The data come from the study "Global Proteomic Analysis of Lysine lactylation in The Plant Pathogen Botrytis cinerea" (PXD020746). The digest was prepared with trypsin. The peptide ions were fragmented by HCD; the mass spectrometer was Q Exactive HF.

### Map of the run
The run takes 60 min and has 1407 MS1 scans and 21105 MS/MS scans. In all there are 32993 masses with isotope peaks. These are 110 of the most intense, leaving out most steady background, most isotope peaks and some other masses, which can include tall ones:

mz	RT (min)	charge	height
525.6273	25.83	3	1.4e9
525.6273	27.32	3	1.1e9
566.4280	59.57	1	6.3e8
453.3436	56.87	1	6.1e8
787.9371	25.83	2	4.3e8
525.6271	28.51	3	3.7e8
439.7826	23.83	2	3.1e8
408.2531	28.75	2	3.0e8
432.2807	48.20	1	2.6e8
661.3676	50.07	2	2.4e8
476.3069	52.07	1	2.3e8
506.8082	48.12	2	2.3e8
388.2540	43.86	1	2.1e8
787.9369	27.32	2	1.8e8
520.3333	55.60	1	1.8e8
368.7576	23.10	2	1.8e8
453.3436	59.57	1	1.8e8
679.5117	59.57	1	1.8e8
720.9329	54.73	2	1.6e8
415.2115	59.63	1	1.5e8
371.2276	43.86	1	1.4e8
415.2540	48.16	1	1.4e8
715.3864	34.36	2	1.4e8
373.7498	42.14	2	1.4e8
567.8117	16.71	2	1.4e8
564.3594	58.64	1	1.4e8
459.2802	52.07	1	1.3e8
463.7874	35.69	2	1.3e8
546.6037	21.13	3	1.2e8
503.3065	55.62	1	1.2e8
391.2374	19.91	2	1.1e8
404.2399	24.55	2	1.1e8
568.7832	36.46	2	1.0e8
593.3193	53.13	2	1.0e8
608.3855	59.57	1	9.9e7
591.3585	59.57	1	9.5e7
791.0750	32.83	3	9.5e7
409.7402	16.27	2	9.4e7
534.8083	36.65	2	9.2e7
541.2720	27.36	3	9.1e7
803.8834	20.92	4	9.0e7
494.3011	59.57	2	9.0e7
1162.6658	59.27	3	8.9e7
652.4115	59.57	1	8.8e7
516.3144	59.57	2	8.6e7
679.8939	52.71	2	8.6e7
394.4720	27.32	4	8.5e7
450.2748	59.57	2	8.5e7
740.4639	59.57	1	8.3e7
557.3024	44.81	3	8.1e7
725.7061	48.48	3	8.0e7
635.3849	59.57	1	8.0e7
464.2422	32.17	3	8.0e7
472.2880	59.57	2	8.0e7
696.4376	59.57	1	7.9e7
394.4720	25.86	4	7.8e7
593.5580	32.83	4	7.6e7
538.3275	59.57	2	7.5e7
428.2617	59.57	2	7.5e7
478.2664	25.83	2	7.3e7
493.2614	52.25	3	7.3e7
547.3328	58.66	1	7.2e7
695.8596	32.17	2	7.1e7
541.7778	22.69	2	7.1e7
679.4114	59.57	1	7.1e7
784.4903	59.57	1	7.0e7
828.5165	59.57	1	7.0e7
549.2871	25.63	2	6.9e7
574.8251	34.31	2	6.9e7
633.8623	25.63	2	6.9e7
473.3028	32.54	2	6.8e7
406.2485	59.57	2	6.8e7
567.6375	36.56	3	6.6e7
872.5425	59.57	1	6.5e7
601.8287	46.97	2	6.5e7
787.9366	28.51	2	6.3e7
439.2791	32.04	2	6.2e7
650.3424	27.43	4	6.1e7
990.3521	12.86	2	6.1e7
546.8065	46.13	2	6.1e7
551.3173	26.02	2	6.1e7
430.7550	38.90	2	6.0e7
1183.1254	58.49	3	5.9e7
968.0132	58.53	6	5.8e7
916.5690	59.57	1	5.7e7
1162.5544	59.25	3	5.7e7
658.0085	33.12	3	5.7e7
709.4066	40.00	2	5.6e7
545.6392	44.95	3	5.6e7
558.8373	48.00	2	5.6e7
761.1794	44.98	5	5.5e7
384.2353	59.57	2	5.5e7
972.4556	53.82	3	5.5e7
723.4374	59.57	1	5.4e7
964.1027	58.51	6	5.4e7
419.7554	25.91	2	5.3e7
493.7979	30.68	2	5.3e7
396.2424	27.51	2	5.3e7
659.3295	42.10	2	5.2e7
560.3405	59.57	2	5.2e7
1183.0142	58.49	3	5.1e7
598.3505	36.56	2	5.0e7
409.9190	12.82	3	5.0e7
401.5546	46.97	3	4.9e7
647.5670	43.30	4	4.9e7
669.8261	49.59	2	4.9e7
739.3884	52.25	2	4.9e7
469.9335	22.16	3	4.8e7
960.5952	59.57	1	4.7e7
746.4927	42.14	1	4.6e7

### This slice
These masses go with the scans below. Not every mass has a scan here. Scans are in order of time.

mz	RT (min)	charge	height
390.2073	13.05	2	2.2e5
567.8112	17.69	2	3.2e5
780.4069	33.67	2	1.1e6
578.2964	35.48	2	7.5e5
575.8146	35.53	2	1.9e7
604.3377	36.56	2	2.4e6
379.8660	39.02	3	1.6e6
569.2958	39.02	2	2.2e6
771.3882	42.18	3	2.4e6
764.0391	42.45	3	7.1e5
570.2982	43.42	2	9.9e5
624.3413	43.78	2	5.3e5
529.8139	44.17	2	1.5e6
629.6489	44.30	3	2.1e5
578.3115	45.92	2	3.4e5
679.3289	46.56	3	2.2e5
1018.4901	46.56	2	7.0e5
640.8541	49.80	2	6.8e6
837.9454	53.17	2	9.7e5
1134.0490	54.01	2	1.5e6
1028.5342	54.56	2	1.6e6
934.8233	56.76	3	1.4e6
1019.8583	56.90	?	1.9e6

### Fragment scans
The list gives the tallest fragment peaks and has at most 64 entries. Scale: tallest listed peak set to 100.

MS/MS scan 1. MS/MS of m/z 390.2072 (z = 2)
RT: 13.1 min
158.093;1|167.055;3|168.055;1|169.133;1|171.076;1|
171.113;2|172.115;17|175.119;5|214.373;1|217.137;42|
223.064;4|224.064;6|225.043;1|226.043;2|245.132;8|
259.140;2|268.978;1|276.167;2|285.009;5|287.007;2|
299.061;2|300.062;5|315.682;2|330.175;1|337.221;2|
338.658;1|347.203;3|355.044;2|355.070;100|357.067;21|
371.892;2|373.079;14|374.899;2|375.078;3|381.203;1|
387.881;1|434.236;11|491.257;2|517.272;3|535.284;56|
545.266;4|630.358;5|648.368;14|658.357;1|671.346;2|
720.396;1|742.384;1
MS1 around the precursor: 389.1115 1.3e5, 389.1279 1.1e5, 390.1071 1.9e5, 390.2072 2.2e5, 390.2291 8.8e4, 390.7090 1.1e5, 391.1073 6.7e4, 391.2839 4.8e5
Peak annotations:
158.093 → y1-NH3+
175.119 → y1+
217.137 → a2+
245.132 → b2+
259.140 → y2-NH3+
276.167 → y2+
315.682 → y6-H2O++
330.175 → y3-NH3+
347.203 → y3+
381.203 → precursor-H2O++
434.236 → y4+
517.272 → y5-H2O+
535.284 → y5+
630.358 → y6-H2O+
648.368 → y6+
Best hit: MLTSATR 99%

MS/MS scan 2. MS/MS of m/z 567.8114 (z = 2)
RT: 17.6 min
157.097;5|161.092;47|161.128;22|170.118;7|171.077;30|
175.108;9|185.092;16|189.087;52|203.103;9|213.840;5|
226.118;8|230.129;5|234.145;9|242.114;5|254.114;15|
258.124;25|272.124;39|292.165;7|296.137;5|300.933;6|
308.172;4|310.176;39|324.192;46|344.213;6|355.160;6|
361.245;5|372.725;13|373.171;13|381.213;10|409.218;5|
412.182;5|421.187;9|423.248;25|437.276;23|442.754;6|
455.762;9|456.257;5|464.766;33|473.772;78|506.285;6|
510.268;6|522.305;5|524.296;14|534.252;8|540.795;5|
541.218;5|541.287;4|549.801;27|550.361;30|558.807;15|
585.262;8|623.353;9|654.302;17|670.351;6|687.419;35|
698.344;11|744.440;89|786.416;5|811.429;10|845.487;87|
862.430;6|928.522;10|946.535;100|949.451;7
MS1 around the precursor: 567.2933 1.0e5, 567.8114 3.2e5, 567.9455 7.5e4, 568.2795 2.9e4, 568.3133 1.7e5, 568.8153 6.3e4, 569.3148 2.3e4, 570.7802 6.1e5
Peak annotations: -
Best hit: none found

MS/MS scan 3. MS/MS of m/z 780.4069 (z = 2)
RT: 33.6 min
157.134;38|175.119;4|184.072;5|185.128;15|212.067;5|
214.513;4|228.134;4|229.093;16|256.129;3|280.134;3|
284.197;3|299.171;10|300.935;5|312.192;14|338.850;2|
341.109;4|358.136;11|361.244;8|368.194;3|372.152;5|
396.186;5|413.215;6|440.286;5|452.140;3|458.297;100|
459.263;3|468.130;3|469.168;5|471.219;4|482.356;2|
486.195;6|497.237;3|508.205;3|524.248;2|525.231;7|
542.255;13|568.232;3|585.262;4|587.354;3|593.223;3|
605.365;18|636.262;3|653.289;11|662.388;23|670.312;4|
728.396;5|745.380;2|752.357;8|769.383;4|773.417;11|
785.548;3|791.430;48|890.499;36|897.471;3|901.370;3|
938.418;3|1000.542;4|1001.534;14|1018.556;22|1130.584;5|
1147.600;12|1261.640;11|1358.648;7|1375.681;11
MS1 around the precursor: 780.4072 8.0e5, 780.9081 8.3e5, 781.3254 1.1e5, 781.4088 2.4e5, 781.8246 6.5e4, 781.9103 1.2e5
Peak annotations:
157.134 → a2+
185.128 → b2+
228.134 → internal IN
229.093 → internal NN
284.197 → internal PK[hydroxyisobutyryl]-CO
299.171 → b3+
312.192 → internal PK[hydroxyisobutyryl]
358.136 → internal NNE
361.244 → y2+
372.152 → internal NEQ
396.186 → b4-NH3+
413.215 → b4+
440.286 → y3-H2O+
458.297 → y3+
459.263 → internal FPK[hydroxyisobutyryl]
471.219 → internal INNE
486.195 → internal NNEQ
524.248 → b5-H2O+
525.231 → b5-NH3+
542.255 → b5+
587.354 → y4-H2O+
605.365 → y4+
653.289 → b6-NH3+
662.388 → y5+
670.312 → b6+
752.357 → b7-NH3+
769.383 → b7+
773.417 → y6-H2O+
791.430 → y6+
890.499 → y7+
938.418 → b9-NH3+
1000.542 → y8-H2O+
1001.534 → y8-NH3+
1018.556 → y8+
1147.600 → y9+
1261.640 → y10+
1358.648 → y11-NH3+
1375.681 → y11+
Best hit: AINNEQVEGFPK[hydroxyisobutyryl]K 85%; something else 15%

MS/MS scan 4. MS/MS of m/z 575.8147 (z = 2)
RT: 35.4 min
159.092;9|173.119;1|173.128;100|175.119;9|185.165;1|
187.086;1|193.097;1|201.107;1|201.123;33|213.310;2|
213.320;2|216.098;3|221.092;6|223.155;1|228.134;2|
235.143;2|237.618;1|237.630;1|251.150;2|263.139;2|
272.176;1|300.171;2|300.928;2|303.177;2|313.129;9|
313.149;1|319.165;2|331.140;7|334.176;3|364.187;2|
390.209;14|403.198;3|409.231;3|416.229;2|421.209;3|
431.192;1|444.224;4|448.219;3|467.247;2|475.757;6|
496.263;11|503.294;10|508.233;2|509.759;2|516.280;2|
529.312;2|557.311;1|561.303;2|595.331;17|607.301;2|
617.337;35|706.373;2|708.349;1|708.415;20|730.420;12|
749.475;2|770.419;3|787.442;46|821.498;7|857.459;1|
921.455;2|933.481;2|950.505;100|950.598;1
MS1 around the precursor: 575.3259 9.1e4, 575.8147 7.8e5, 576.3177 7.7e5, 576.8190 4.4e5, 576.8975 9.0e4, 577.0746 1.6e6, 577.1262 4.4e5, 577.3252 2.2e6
Peak annotations:
173.128 → a2+
175.119 → y1+
193.097 → internal YG-CO
201.123 → b2+
216.098 → internal SQ
221.092 → internal YG
228.134 → internal IN
235.143 → internal VY-CO
263.139 → internal VY
303.177 → y2+
334.176 → internal YGI
364.187 → b3+
390.209 → y3+
403.198 → b4-H2O+
421.209 → b4+
448.219 → internal YGIN
467.247 → y8-NH3++
475.757 → y8++
503.294 → y4+
516.280 → b5-H2O+
617.337 → y5+
730.420 → y6+
770.419 → y7-NH3+
787.442 → y7+
933.481 → y8-NH3+
950.505 → y8+
Best hit: TVYGINLSQR 99%
Probable second peptide in the scan: GSWLLVSPHR (2+), giving b3+ 331.140, y3+ 409.231, b4+ 444.224, y4+ 496.263, b5+ 557.311, y5+ 595.331, y6+ 708.415, y7+ 821.498

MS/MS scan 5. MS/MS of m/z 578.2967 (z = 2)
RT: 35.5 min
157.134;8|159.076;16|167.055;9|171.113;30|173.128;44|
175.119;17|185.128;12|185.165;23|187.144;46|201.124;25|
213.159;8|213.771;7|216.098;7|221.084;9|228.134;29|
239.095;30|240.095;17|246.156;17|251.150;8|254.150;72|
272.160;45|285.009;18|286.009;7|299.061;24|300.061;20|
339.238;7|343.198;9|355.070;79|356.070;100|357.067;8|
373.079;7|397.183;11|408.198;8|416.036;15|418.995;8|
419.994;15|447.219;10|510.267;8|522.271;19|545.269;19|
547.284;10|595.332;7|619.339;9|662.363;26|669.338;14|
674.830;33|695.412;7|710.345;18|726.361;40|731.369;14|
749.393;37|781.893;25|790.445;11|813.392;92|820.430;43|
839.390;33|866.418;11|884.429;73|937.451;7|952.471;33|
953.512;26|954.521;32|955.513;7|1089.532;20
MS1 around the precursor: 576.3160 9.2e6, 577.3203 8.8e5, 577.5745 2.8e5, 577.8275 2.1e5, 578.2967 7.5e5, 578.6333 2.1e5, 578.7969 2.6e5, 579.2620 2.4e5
Peak annotations:
159.076 → b2+
175.119 → y1+
216.098 → internal ASG
254.150 → b3-H2O+
272.160 → b3+
343.198 → b4+
522.271 → y4+
662.363 → y6-CH4SO+
669.338 → y5+
726.361 → y6+
749.393 → y7-CH4SO+
813.392 → y7+
820.430 → y8-CH4SO+
866.418 → y8-H2O+
884.429 → y8+
Best hit: ASIASGFSM[Oxidation]IR 99%

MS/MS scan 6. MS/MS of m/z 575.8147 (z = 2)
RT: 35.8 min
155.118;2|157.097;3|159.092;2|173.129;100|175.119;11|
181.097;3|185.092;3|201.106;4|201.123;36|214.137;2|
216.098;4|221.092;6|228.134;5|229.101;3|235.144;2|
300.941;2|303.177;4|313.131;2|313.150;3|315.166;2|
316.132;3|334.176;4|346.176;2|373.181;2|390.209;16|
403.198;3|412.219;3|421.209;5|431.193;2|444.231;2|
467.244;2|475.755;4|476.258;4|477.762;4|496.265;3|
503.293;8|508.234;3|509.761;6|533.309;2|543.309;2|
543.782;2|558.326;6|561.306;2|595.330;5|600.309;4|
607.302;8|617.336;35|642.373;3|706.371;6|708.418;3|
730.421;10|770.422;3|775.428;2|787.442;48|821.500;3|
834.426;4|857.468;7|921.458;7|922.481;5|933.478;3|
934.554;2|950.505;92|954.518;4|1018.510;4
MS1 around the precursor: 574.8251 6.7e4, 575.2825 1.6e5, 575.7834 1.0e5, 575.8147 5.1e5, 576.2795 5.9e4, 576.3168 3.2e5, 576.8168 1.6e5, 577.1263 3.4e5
The same precursor as scan 4 and at about the same time. Shared peaks include scan 4's y2+, y3+, y4+, y5+, y6+, y7+, y8+ and y8++.
Peak annotations:
173.129 → a2+
175.119 → y1+
201.123 → b2+
216.098 → internal SQ
221.092 → internal YG
228.134 → internal IN
303.177 → y2+
315.166 → internal NLS
334.176 → internal YGI
346.176 → b3-H2O+
373.181 → y3-NH3+
390.209 → y3+
403.198 → b4-H2O+
421.209 → b4+
467.244 → y8-NH3++
475.755 → y8++
476.258 → y8++ isotope
503.293 → y4+
600.309 → y5-NH3+
617.336 → y5+
730.421 → y6+
770.422 → y7-NH3+
787.442 → y7+
933.478 → y8-NH3+
950.505 → y8+
Best hit: TVYGINLSQR 99%
Probable second peptide in the scan: MPSQVVWM[Oxidation]R (2+), giving b2+ 229.101, b3+ 316.132, y3+ 508.234, y4+ 607.302, y5+ 706.371, y6+ 834.426, y7+ 921.458, y8+ 1018.510

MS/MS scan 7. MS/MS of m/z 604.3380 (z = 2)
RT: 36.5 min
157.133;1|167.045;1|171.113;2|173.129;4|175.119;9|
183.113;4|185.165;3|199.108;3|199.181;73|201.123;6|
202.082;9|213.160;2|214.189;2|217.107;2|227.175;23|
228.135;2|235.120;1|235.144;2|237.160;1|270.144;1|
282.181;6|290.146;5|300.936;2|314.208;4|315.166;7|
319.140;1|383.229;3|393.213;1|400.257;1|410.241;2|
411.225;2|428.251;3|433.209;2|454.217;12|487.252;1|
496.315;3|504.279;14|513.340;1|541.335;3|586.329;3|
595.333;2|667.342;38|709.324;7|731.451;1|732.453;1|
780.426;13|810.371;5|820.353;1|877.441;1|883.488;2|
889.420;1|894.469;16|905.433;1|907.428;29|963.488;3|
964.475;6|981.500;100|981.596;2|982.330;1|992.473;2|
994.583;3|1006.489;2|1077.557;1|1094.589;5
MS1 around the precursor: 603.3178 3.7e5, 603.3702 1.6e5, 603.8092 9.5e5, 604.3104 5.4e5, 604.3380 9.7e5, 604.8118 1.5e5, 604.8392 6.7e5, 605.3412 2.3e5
Peak annotations:
173.129 → internal IS-CO
175.119 → y1+
183.113 → internal IS-H2O
199.181 → a2+
201.123 → internal IS
202.082 → internal SN
227.175 → b2+
228.135 → internal NL
290.146 → y2+
314.208 → b3+
315.166 → internal ISN
400.257 → a4+
410.241 → b4-H2O+
411.225 → b4-NH3+
428.251 → b4+
487.252 → y3-NH3+
504.279 → y3+
513.340 → a5+
541.335 → b5+
595.333 → precursor-H2O++
667.342 → y4+
780.426 → y5+
877.441 → y6-NH3+
894.469 → y6+
963.488 → y7-H2O+
964.475 → y7-NH3+
981.500 → y7+
1077.557 → y8-NH3+
1094.589 → y8+
Best hit: LISNLYK[hydroxyisobutyryl]DR 90%

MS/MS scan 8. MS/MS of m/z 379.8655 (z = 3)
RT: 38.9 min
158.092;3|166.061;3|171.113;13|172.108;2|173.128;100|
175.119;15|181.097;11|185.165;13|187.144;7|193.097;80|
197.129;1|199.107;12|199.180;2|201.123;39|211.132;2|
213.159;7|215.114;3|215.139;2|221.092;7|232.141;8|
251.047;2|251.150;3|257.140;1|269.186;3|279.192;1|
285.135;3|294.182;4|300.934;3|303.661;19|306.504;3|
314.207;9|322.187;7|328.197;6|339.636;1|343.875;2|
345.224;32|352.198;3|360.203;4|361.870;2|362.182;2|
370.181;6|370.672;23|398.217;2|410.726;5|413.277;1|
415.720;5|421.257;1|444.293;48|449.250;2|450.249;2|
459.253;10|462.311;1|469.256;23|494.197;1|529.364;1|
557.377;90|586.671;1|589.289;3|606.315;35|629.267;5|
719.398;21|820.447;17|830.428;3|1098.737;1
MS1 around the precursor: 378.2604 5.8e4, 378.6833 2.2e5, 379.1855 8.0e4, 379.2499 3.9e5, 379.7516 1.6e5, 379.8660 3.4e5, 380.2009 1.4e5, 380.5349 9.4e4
Peak annotations:
158.092 → y1-NH3+
175.119 → y1+
193.097 → a2+
221.092 → b2+
303.661 → y4++
306.504 → y7+++
322.187 → y2+
352.198 → internal TIH
360.203 → y5++
398.217 → internal IHF
410.726 → y6++
449.250 → internal PTIH
450.249 → y7-H2O++
459.253 → y7++
469.256 → y3+
589.289 → y4-NH3+
606.315 → y4+
719.398 → y5+
820.447 → y6+
Best hit: GYPTIHFFR 99%

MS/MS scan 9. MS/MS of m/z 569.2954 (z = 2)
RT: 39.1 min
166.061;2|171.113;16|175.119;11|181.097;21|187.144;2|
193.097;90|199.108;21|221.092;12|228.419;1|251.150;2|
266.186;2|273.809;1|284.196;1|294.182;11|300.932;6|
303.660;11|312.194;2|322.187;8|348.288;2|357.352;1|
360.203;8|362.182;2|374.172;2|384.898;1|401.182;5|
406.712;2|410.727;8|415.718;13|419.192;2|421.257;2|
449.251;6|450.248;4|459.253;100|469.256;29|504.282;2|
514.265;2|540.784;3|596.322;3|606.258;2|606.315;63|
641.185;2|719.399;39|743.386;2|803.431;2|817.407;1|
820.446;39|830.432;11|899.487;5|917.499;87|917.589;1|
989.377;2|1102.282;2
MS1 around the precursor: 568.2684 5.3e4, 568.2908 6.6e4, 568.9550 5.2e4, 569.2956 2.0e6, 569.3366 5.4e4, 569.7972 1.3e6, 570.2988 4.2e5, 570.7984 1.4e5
The same neutral mass as scan 8, at another charge and at about the same time. Shared peaks include scan 8's y3+, y4+, y4++, y5+, y5++, y6+, y6++ and y7++.
Peak annotations:
171.113 → internal PT-CO
175.119 → y1+
181.097 → internal PT-H2O
193.097 → a2+
199.108 → internal PT
221.092 → b2+
251.150 → internal IH
294.182 → internal PTI-H2O
303.660 → y4++
312.194 → internal PTI
322.187 → y2+
360.203 → y5++
401.182 → b4-H2O+
410.727 → y6++
419.192 → b4+
449.251 → internal PTIH
450.248 → y7-H2O++
459.253 → y7++
469.256 → y3+
514.265 → b5-H2O+
540.784 → y8++
596.322 → internal PTIHF
606.315 → y4+
719.399 → y5+
743.386 → internal PTIHFF
820.446 → y6+
899.487 → y7-H2O+
917.499 → y7+
Best hit: GYPTIHFFR 99%

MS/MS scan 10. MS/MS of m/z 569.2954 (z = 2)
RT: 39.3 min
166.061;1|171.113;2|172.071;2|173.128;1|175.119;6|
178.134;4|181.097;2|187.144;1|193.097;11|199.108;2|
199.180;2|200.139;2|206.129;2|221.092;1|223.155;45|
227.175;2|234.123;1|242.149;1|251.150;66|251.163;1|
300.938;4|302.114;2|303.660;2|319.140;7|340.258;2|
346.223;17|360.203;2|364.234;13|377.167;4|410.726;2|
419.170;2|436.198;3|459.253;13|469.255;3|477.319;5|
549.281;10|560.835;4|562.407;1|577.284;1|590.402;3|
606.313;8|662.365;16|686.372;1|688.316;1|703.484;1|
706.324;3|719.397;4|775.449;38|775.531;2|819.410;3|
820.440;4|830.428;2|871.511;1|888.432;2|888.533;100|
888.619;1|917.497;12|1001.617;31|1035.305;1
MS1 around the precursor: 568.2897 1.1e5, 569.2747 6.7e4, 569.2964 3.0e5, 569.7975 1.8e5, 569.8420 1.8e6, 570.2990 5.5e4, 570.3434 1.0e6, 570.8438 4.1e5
Same precursor as scan 9 and at about the same time. Recurring here: scan 9's y4+, y4++, y5+, y5++, y6+, y6++, y7+ and y7++.
Peak annotations:
175.119 → y1+
193.097 → a2+
221.092 → b2+
303.660 → y4++
360.203 → y5++
410.726 → y6++
459.253 → y7++
469.255 → y3+
606.313 → y4+
719.397 → y5+
820.440 → y6+
917.497 → y7+
Best hit: GYPTIHFFR 90%
Probable second peptide in the scan: HLILILC[Carbamidomethyl]TR (2+), giving b2+ 251.150, b3+ 364.234, y3+ 436.198, b4+ 477.319, y4+ 549.281, b5+ 590.402, y5+ 662.365, b6+ 703.484, y6+ 775.449, y7+ 888.533, y8+ 1001.617

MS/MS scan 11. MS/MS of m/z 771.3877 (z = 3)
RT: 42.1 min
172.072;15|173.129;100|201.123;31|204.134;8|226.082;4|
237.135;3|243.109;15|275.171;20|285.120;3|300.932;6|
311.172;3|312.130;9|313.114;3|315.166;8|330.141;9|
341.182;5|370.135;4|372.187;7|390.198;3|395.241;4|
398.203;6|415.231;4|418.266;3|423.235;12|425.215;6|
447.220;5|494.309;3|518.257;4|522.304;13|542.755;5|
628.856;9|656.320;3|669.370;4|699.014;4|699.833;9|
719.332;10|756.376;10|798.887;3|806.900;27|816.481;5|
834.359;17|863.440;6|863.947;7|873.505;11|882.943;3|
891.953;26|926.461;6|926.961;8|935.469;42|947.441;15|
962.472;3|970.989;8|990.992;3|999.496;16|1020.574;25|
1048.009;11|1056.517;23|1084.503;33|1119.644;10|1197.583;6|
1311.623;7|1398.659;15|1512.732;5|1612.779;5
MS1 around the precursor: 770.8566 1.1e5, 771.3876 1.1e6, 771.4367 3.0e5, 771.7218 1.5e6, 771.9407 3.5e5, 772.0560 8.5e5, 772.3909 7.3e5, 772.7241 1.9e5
Peak annotations:
172.072 → internal NG
173.129 → a2+
201.123 → b2+
204.134 → y2+
243.109 → internal NGA
275.171 → y3+
315.166 → b3+
330.141 → internal NGAS
372.187 → b4+
390.198 → y4+
425.215 → b5-H2O+
447.220 → y5+
518.257 → y6+
542.755 → y11++
656.320 → y13++
699.833 → y14++
719.332 → y8+
756.376 → y15++
806.900 → y16++
834.359 → y9+
863.440 → y17++
863.947 → y17++ isotope
882.943 → y18-H2O++
891.953 → y18++
926.461 → y19-H2O++
926.961 → y19-NH3++
935.469 → y19++
947.441 → y10+
962.472 → y20-NH3++
970.989 → y20++
990.992 → y21-NH3++
999.496 → y21++
1048.009 → y22-NH3++
1056.517 → y22++
1084.503 → y11+
1197.583 → y12+
1311.623 → y13+
1398.659 → y14+
1612.779 → y16+
Best hit: SINGASGLTLSNIHIDNSAGDAGK 99%

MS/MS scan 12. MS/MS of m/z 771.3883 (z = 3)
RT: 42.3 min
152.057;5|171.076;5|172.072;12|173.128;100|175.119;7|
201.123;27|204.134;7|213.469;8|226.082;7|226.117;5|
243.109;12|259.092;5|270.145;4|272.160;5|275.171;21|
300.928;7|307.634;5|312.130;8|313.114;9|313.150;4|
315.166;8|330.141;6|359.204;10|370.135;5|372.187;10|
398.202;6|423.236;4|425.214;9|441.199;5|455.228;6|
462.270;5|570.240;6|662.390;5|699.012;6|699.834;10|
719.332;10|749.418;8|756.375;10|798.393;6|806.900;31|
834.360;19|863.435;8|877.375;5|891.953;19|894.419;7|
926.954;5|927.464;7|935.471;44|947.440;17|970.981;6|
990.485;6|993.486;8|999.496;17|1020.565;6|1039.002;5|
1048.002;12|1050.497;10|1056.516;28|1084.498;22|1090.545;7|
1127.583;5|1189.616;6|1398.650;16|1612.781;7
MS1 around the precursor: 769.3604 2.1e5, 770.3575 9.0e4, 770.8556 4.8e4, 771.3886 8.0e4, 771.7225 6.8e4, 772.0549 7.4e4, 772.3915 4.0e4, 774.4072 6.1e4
The same precursor as scan 11 and at about the same time. Recurring here: that scan's y16+, y16++, y17++, y18++, y19++, y20++, y21++ and y22++.
Peak annotations:
172.072 → internal NG
173.128 → a2+
201.123 → b2+
204.134 → y2+
243.109 → internal NGA
272.160 → internal GLT
275.171 → y3+
315.166 → b3+
330.141 → internal NGAS
372.187 → b4+
425.214 → b5-H2O+
699.834 → y14++
719.332 → y8+
756.375 → y15++
798.393 → y16-NH3++
806.900 → y16++
834.360 → y9+
863.435 → y17++
891.953 → y18++
926.954 → y19-NH3++
927.464 → y19-NH3++ isotope
935.471 → y19++
947.440 → y10+
970.981 → y20++
990.485 → y21-H2O++
999.496 → y21++
1048.002 → y22-NH3++
1056.516 → y22++
1084.498 → y11+
1398.650 → y14+
1612.781 → y16+
Best hit: SINGASGLTLSNIHIDNSAGDAGK 99%

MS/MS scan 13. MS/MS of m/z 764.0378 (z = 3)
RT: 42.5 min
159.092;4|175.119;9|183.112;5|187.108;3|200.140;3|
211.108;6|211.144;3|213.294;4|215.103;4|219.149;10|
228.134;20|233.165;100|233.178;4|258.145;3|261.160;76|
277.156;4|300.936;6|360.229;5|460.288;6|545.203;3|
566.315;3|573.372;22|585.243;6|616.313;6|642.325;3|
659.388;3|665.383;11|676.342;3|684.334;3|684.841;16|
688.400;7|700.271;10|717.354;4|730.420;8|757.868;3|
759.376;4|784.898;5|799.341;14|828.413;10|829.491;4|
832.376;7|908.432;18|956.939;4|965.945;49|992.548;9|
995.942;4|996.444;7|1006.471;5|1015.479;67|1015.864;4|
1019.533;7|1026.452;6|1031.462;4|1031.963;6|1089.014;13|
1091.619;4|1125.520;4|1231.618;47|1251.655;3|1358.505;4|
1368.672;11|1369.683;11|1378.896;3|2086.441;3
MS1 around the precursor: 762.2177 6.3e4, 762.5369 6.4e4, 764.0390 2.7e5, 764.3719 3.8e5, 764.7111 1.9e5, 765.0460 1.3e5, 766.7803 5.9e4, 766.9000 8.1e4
Peak annotations:
175.119 → y1+
187.108 → internal VD-CO
215.103 → internal VD
233.165 → a2+
261.160 → b2+
360.229 → b3+
460.288 → y3+
573.372 → y4+
616.313 → y10++
684.841 → y11++
688.400 → y5+
784.898 → y13++
828.413 → y14++
908.432 → y15++
956.939 → y16-H2O++
965.945 → y16++
1006.471 → y17-H2O++
1015.479 → y17++
1019.533 → y8+
1089.014 → y18++
1231.618 → y10+
1368.672 → y11+
1369.683 → y11+ isotope
Best hit: LFVDC[Carbamidomethyl]STVHPDTTEDLAK[hydroxyisobutyryl]R 80%; something else 20%

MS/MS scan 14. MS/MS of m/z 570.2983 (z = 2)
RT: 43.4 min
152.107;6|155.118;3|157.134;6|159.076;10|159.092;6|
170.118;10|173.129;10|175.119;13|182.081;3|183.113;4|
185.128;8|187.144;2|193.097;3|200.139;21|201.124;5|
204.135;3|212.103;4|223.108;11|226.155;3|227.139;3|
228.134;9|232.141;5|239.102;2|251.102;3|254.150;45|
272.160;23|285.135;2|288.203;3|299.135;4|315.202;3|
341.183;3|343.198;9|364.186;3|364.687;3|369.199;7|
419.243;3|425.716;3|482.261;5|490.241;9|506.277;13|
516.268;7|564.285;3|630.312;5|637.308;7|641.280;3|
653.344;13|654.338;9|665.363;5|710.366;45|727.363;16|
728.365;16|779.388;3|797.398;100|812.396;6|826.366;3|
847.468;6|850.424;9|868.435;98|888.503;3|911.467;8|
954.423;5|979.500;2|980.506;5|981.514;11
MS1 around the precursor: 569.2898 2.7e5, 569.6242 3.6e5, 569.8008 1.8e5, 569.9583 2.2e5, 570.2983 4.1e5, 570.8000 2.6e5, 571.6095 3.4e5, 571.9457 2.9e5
Relative to scan 5, the neutral mass is about 16.00 Da lighter. The peaks in common include scan 5's b2+, b3+, b4+ and y1+. Shifted by that mass: that scan's y4+ to 506.277, y5+ to 653.344, y6+ to 710.366, y7+ to 797.398, y8+ to 868.435.
Peak annotations:
157.134 → internal IA-CO
159.076 → b2+
173.129 → internal SI-CO
175.119 → y1+
183.113 → internal SI-H2O
185.128 → internal IA
201.124 → internal SI
254.150 → b3-H2O+
272.160 → b3+
288.203 → y2+
315.202 → a4+
343.198 → b4+
419.243 → y3+
425.716 → y8-H2O++
482.261 → y9-H2O++
506.277 → y4+
653.344 → y5+
710.366 → y6+
779.388 → y7-H2O+
797.398 → y7+
850.424 → y8-H2O+
868.435 → y8+
981.514 → y9+
Best hit: ASIASGFSMIR 99%

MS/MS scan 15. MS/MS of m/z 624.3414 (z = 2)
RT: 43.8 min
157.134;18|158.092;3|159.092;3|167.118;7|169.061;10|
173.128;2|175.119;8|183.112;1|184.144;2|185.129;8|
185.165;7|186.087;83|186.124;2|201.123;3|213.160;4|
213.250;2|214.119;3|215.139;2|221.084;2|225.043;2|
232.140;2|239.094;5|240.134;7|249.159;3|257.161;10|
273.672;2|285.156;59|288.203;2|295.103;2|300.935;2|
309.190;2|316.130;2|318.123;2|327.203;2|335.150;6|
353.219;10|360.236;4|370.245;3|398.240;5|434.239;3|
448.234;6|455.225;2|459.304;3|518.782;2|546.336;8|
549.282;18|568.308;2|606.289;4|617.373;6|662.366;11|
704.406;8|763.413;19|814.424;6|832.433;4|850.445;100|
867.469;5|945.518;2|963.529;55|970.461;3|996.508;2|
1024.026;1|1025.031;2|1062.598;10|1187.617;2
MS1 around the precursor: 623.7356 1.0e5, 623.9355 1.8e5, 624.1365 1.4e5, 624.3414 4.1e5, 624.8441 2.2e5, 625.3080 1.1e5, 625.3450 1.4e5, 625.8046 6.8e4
Peak annotations:
158.092 → a2+
169.061 → b2-NH3+
173.128 → internal IS-CO
175.119 → y1+
183.112 → internal IS-H2O
185.165 → internal VI-CO
186.087 → b2+
186.124 → internal NV-CO
201.123 → internal IS
213.160 → internal VI
214.119 → internal NV
215.139 → internal TL
257.161 → a3+
285.156 → b3+
318.123 → y2-NH3+
327.203 → internal NVI
335.150 → y2+
370.245 → a4+
398.240 → b4+
448.234 → y3+
549.282 → y4+
568.308 → b6-H2O+
662.366 → y5+
763.413 → y6+
832.433 → y7-H2O+
850.445 → y7+
945.518 → y8-H2O+
963.529 → y8+
1062.598 → y9+
Best hit: ANVISTLTLC[Carbamidomethyl]R 99%

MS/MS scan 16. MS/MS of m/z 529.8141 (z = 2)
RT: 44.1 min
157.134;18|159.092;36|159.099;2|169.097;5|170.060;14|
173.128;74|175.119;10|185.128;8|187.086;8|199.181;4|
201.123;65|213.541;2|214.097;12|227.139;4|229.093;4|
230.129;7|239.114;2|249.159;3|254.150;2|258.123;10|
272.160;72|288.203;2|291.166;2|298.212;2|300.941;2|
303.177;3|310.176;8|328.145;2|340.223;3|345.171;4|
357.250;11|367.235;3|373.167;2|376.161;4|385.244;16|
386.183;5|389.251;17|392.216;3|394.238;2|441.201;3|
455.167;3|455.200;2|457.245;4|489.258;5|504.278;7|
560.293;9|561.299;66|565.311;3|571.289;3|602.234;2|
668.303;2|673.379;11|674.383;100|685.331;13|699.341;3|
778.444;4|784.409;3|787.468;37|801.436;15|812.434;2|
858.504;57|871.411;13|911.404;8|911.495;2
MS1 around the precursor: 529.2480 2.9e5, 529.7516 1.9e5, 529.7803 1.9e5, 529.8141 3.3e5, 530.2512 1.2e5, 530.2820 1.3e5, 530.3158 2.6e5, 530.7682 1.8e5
Peak annotations:
157.134 → internal LA-CO
173.128 → a2+
175.119 → y1+
185.128 → internal LA
201.123 → b2+
254.150 → b3-H2O+
272.160 → b3+
288.203 → y2+
298.212 → internal LAI
357.250 → a4+
367.235 → b4-H2O+
385.244 → b4+
389.251 → y3+
394.238 → y7++
504.278 → y4+
561.299 → y5+
674.383 → y6+
787.468 → y7+
858.504 → y8+
Best hit: SLAIIGDTIR 99%

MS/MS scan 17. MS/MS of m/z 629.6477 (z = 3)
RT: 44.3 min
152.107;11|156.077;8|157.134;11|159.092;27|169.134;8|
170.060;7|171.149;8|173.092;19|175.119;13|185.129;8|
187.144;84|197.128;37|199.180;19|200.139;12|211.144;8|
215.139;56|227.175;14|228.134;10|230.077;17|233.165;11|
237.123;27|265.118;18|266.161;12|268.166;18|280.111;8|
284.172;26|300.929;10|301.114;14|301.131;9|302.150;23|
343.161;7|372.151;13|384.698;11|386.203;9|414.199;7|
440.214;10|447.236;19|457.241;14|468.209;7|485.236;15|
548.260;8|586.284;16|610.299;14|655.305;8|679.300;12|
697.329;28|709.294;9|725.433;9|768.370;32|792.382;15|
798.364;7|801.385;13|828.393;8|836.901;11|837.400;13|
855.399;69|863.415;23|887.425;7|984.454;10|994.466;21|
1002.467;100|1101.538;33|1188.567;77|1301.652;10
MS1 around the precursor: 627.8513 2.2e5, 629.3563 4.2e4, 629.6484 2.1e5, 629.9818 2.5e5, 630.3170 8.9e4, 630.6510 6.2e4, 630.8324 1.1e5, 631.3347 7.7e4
Peak annotations:
173.092 → internal TA
187.144 → a2+
197.128 → b2-H2O+
200.139 → internal NL-CO
215.139 → b2+
228.134 → internal NL
230.077 → internal DN
266.161 → y2-H2O+
268.166 → b3-H2O+
284.172 → y2+
301.114 → internal ADN
301.131 → internal YH
343.161 → internal DNL
372.151 → internal AADN
414.199 → internal ADNL
447.236 → y3+
586.284 → b6+
610.299 → y4+
697.329 → y5+
768.370 → y6+
792.382 → y14-H2O++
801.385 → y14++
828.393 → y15-NH3++
836.901 → y15++
837.400 → y15++ isotope
855.399 → y7+
887.425 → y16++
984.454 → y8-H2O+
1002.467 → y8+
1101.538 → y9+
1188.567 → y10+
1301.652 → y11+
Best hit: ITAADNLSVFSASYYHK 99%

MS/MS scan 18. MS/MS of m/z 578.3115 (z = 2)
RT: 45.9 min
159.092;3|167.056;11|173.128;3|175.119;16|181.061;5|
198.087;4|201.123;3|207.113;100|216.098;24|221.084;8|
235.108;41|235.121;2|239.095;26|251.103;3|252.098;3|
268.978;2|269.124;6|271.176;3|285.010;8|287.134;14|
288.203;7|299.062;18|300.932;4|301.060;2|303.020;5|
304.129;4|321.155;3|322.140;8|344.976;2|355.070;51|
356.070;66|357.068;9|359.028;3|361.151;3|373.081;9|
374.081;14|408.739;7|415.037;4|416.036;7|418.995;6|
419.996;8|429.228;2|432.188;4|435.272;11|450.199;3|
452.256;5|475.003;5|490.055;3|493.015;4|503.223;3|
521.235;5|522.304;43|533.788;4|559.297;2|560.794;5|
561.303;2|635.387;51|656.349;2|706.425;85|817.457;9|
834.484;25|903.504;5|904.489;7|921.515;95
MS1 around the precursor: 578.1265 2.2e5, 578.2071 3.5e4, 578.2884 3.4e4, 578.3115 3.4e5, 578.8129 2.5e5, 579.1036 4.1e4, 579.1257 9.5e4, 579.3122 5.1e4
Peak annotations:
173.128 → internal LS-CO
175.119 → y1+
198.087 → internal SQ-H2O
201.123 → internal LS
207.113 → a2+
216.098 → internal SQ
235.108 → b2+
251.103 → internal YS
269.124 → internal SQA-H2O
271.176 → y2-NH3+
287.134 → internal SQA
288.203 → y2+
304.129 → b3-H2O+
322.140 → b3+
408.739 → y7-H2O++
432.188 → b4-H2O+
435.272 → y3+
450.199 → b4+
452.256 → y8-H2O++
503.223 → b5-H2O+
521.235 → b5+
522.304 → y4+
533.788 → y9-H2O++
635.387 → y5+
706.425 → y6+
817.457 → y7-NH3+
834.484 → y7+
903.504 → y8-H2O+
904.489 → y8-NH3+
921.515 → y8+
Best hit: AYSQALSFLR 99%

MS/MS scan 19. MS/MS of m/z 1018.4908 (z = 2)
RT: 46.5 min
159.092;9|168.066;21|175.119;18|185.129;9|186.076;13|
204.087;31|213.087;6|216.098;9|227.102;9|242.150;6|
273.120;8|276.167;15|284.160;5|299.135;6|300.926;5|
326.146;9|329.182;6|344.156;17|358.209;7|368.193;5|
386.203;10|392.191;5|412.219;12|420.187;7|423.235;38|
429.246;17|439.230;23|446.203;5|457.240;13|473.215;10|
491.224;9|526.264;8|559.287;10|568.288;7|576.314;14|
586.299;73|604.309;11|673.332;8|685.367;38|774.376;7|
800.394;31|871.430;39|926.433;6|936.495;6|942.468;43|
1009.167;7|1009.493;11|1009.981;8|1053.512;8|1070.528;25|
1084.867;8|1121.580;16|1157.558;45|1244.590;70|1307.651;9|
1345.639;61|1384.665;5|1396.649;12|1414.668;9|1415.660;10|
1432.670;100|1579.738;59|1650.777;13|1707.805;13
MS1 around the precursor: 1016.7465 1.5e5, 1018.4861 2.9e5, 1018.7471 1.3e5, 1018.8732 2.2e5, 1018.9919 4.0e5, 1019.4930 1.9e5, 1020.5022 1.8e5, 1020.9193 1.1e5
Peak annotations:
175.119 → y1+
185.129 → b2+
216.098 → internal SQ
242.150 → b3+
273.120 → internal AGSG
276.167 → y2+
329.182 → b4+
358.209 → a5+
368.193 → b5-H2O+
386.203 → b5+
423.235 → y3+
429.246 → a6+
439.230 → b6-H2O+
457.240 → b6+
568.288 → y4-H2O+
576.314 → a7+
586.299 → y4+
604.309 → b7+
685.367 → y5+
774.376 → b9-H2O+
800.394 → y6+
871.430 → y7+
926.433 → y18++
942.468 → y8+
1009.493 → precursor-H2O++
1009.981 → precursor-NH3++
1070.528 → y9+
1157.558 → y10+
1244.590 → y11+
1345.639 → y12+
1414.668 → y13-H2O+
1415.660 → y13-H2O+ isotope
1432.670 → y13+
1579.738 → y14+
1650.777 → y15+
1707.805 → y16+
Best hit: LAGSGAFSTSSQAADVYFTR 99%

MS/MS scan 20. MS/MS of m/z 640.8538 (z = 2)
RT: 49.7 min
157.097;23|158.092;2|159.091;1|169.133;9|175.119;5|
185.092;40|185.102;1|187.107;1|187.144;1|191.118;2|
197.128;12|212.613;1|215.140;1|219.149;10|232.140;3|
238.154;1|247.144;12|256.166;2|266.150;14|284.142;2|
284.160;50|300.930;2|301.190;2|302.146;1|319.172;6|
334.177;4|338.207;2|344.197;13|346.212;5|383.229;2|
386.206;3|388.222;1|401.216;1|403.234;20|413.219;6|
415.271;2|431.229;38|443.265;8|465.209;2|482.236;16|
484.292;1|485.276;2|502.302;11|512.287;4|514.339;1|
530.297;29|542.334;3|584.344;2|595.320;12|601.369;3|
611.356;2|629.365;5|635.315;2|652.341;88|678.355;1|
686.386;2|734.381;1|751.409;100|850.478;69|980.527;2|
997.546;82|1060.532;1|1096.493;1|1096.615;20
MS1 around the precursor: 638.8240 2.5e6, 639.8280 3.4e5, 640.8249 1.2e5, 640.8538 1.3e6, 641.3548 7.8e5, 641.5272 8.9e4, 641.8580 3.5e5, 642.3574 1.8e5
Peak annotations:
157.097 → a2+
158.092 → y1-NH3+
169.133 → internal PV-CO
175.119 → y1+
185.092 → b2+
197.128 → internal PV
219.149 → internal VF-CO
232.140 → y2+
247.144 → internal VF
256.166 → a3+
266.150 → b3-H2O+
284.160 → b3+
302.146 → y3-NH3+
319.172 → y3+
334.177 → internal GIY
344.197 → internal PVF
346.212 → internal VFV
403.234 → a4+
413.219 → b4-H2O+
431.229 → b4+
443.265 → internal PVFV
465.209 → y4-NH3+
482.236 → y4+
502.302 → a5+
512.287 → b5-H2O+
530.297 → b5+
542.334 → internal PVFVV
595.320 → y5+
601.369 → a6+
611.356 → b6-H2O+
629.365 → b6+
635.315 → y6-NH3+
652.341 → y6+
686.386 → b7+
734.381 → y7-NH3+
751.409 → y7+
850.478 → y8+
980.527 → y9-NH3+
997.546 → y9+
1096.615 → y10+
Best hit: SPVFVVGIYSGR 99%

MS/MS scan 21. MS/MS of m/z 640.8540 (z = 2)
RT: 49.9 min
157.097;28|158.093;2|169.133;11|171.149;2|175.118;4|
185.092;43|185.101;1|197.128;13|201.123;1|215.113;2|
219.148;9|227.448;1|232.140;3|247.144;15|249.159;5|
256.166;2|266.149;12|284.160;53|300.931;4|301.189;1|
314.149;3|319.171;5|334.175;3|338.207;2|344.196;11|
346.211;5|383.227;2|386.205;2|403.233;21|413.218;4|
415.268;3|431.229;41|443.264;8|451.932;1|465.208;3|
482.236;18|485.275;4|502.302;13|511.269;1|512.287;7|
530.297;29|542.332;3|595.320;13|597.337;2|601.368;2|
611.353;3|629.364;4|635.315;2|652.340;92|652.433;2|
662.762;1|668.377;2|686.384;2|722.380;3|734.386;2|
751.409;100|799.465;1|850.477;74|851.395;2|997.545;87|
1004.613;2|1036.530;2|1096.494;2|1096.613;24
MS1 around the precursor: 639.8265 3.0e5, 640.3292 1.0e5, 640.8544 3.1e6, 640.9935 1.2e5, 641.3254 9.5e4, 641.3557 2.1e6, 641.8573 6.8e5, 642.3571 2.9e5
The same precursor as scan 20 and at about the same time. Recurring here: that scan's y3+, y4+, y5+, y6+, y7+, y8+, y9+ and y10+.
Peak annotations:
157.097 → a2+
158.093 → y1-NH3+
169.133 → internal PV-CO
175.118 → y1+
185.092 → b2+
197.128 → internal PV
215.113 → y2-NH3+
219.148 → internal VF-CO
232.140 → y2+
247.144 → internal VF
256.166 → a3+
266.149 → b3-H2O+
284.160 → b3+
319.171 → y3+
334.175 → internal GIY
344.196 → internal PVF
346.211 → internal VFV
403.233 → a4+
413.218 → b4-H2O+
431.229 → b4+
443.264 → internal PVFV
465.208 → y4-NH3+
482.236 → y4+
502.302 → a5+
512.287 → b5-H2O+
530.297 → b5+
542.332 → internal PVFVV
595.320 → y5+
597.337 → y11++
601.368 → a6+
611.353 → b6-H2O+
629.364 → b6+
635.315 → y6-NH3+
652.340 → y6+
668.377 → b7-H2O+
686.384 → b7+
734.386 → y7-NH3+
751.409 → y7+
799.465 → b8+
850.477 → y8+
997.545 → y9+
1096.613 → y10+
Best hit: SPVFVVGIYSGR 99%

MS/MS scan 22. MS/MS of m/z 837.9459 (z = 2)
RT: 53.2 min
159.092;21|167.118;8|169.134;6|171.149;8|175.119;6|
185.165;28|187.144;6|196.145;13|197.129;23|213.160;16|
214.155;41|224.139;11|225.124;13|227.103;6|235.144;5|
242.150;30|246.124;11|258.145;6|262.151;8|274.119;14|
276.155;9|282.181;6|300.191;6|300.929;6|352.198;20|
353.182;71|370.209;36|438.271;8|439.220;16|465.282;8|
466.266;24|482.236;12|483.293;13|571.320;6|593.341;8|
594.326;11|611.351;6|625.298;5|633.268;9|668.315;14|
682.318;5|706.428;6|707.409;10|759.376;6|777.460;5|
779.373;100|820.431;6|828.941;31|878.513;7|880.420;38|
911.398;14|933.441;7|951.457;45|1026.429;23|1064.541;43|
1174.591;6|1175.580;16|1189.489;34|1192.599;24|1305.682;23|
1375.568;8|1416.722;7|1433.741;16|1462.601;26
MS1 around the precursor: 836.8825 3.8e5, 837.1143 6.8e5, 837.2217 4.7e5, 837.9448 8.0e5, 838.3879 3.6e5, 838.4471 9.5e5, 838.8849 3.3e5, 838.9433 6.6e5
Peak annotations:
159.092 → immonium W
214.155 → a2+
224.139 → b2-H2O+
225.124 → b2-NH3+
242.150 → b2+
258.145 → y2-H2O+
276.155 → y2+
352.198 → b3-H2O+
353.182 → b3-NH3+
370.209 → b3+
439.220 → y3+
465.282 → b4-H2O+
466.266 → b4-NH3+
483.293 → b4+
593.341 → b5-H2O+
594.326 → b5-NH3+
611.351 → b5+
625.298 → y4+
633.268 → internal PGWYE
682.318 → y5+
706.428 → b6-H2O+
707.409 → b6-NH3+
777.460 → b7-H2O+
779.373 → y6+
828.941 → precursor-H2O++
878.513 → b8-H2O+
880.420 → y7+
933.441 → y8-H2O+
951.457 → y8+
1064.541 → y9+
1174.591 → y10-H2O+
1175.580 → y10-NH3+
1192.599 → y10+
1305.682 → y11+
1416.722 → y12-NH3+
1433.741 → y12+
Best hit: QIQLQLATPGWYEK 99%

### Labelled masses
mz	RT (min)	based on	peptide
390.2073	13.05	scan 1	MLTSATR
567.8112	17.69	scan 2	unlabelled
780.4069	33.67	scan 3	AINNEQVEGFPK[hydroxyisobutyryl]K
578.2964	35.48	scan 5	ASIASGFSM[Oxidation]IR
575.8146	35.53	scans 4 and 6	TVYGINLSQR
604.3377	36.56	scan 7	LISNLYK[hydroxyisobutyryl]DR
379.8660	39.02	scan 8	GYPTIHFFR
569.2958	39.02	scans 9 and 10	GYPTIHFFR
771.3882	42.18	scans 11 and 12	SINGASGLTLSNIHIDNSAGDAGK
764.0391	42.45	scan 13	LFVDC[Carbamidomethyl]STVHPDTTEDLAK[hydroxyisobutyryl]R (uncertain)
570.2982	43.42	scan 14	ASIASGFSMIR
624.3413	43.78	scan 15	ANVISTLTLC[Carbamidomethyl]R
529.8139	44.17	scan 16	SLAIIGDTIR
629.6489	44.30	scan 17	ITAADNLSVFSASYYHK
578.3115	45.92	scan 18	AYSQALSFLR
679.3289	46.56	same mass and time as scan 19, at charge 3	LAGSGAFSTSSQAADVYFTR
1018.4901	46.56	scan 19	LAGSGAFSTSSQAADVYFTR
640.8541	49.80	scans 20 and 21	SPVFVVGIYSGR
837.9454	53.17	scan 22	QIQLQLATPGWYEK
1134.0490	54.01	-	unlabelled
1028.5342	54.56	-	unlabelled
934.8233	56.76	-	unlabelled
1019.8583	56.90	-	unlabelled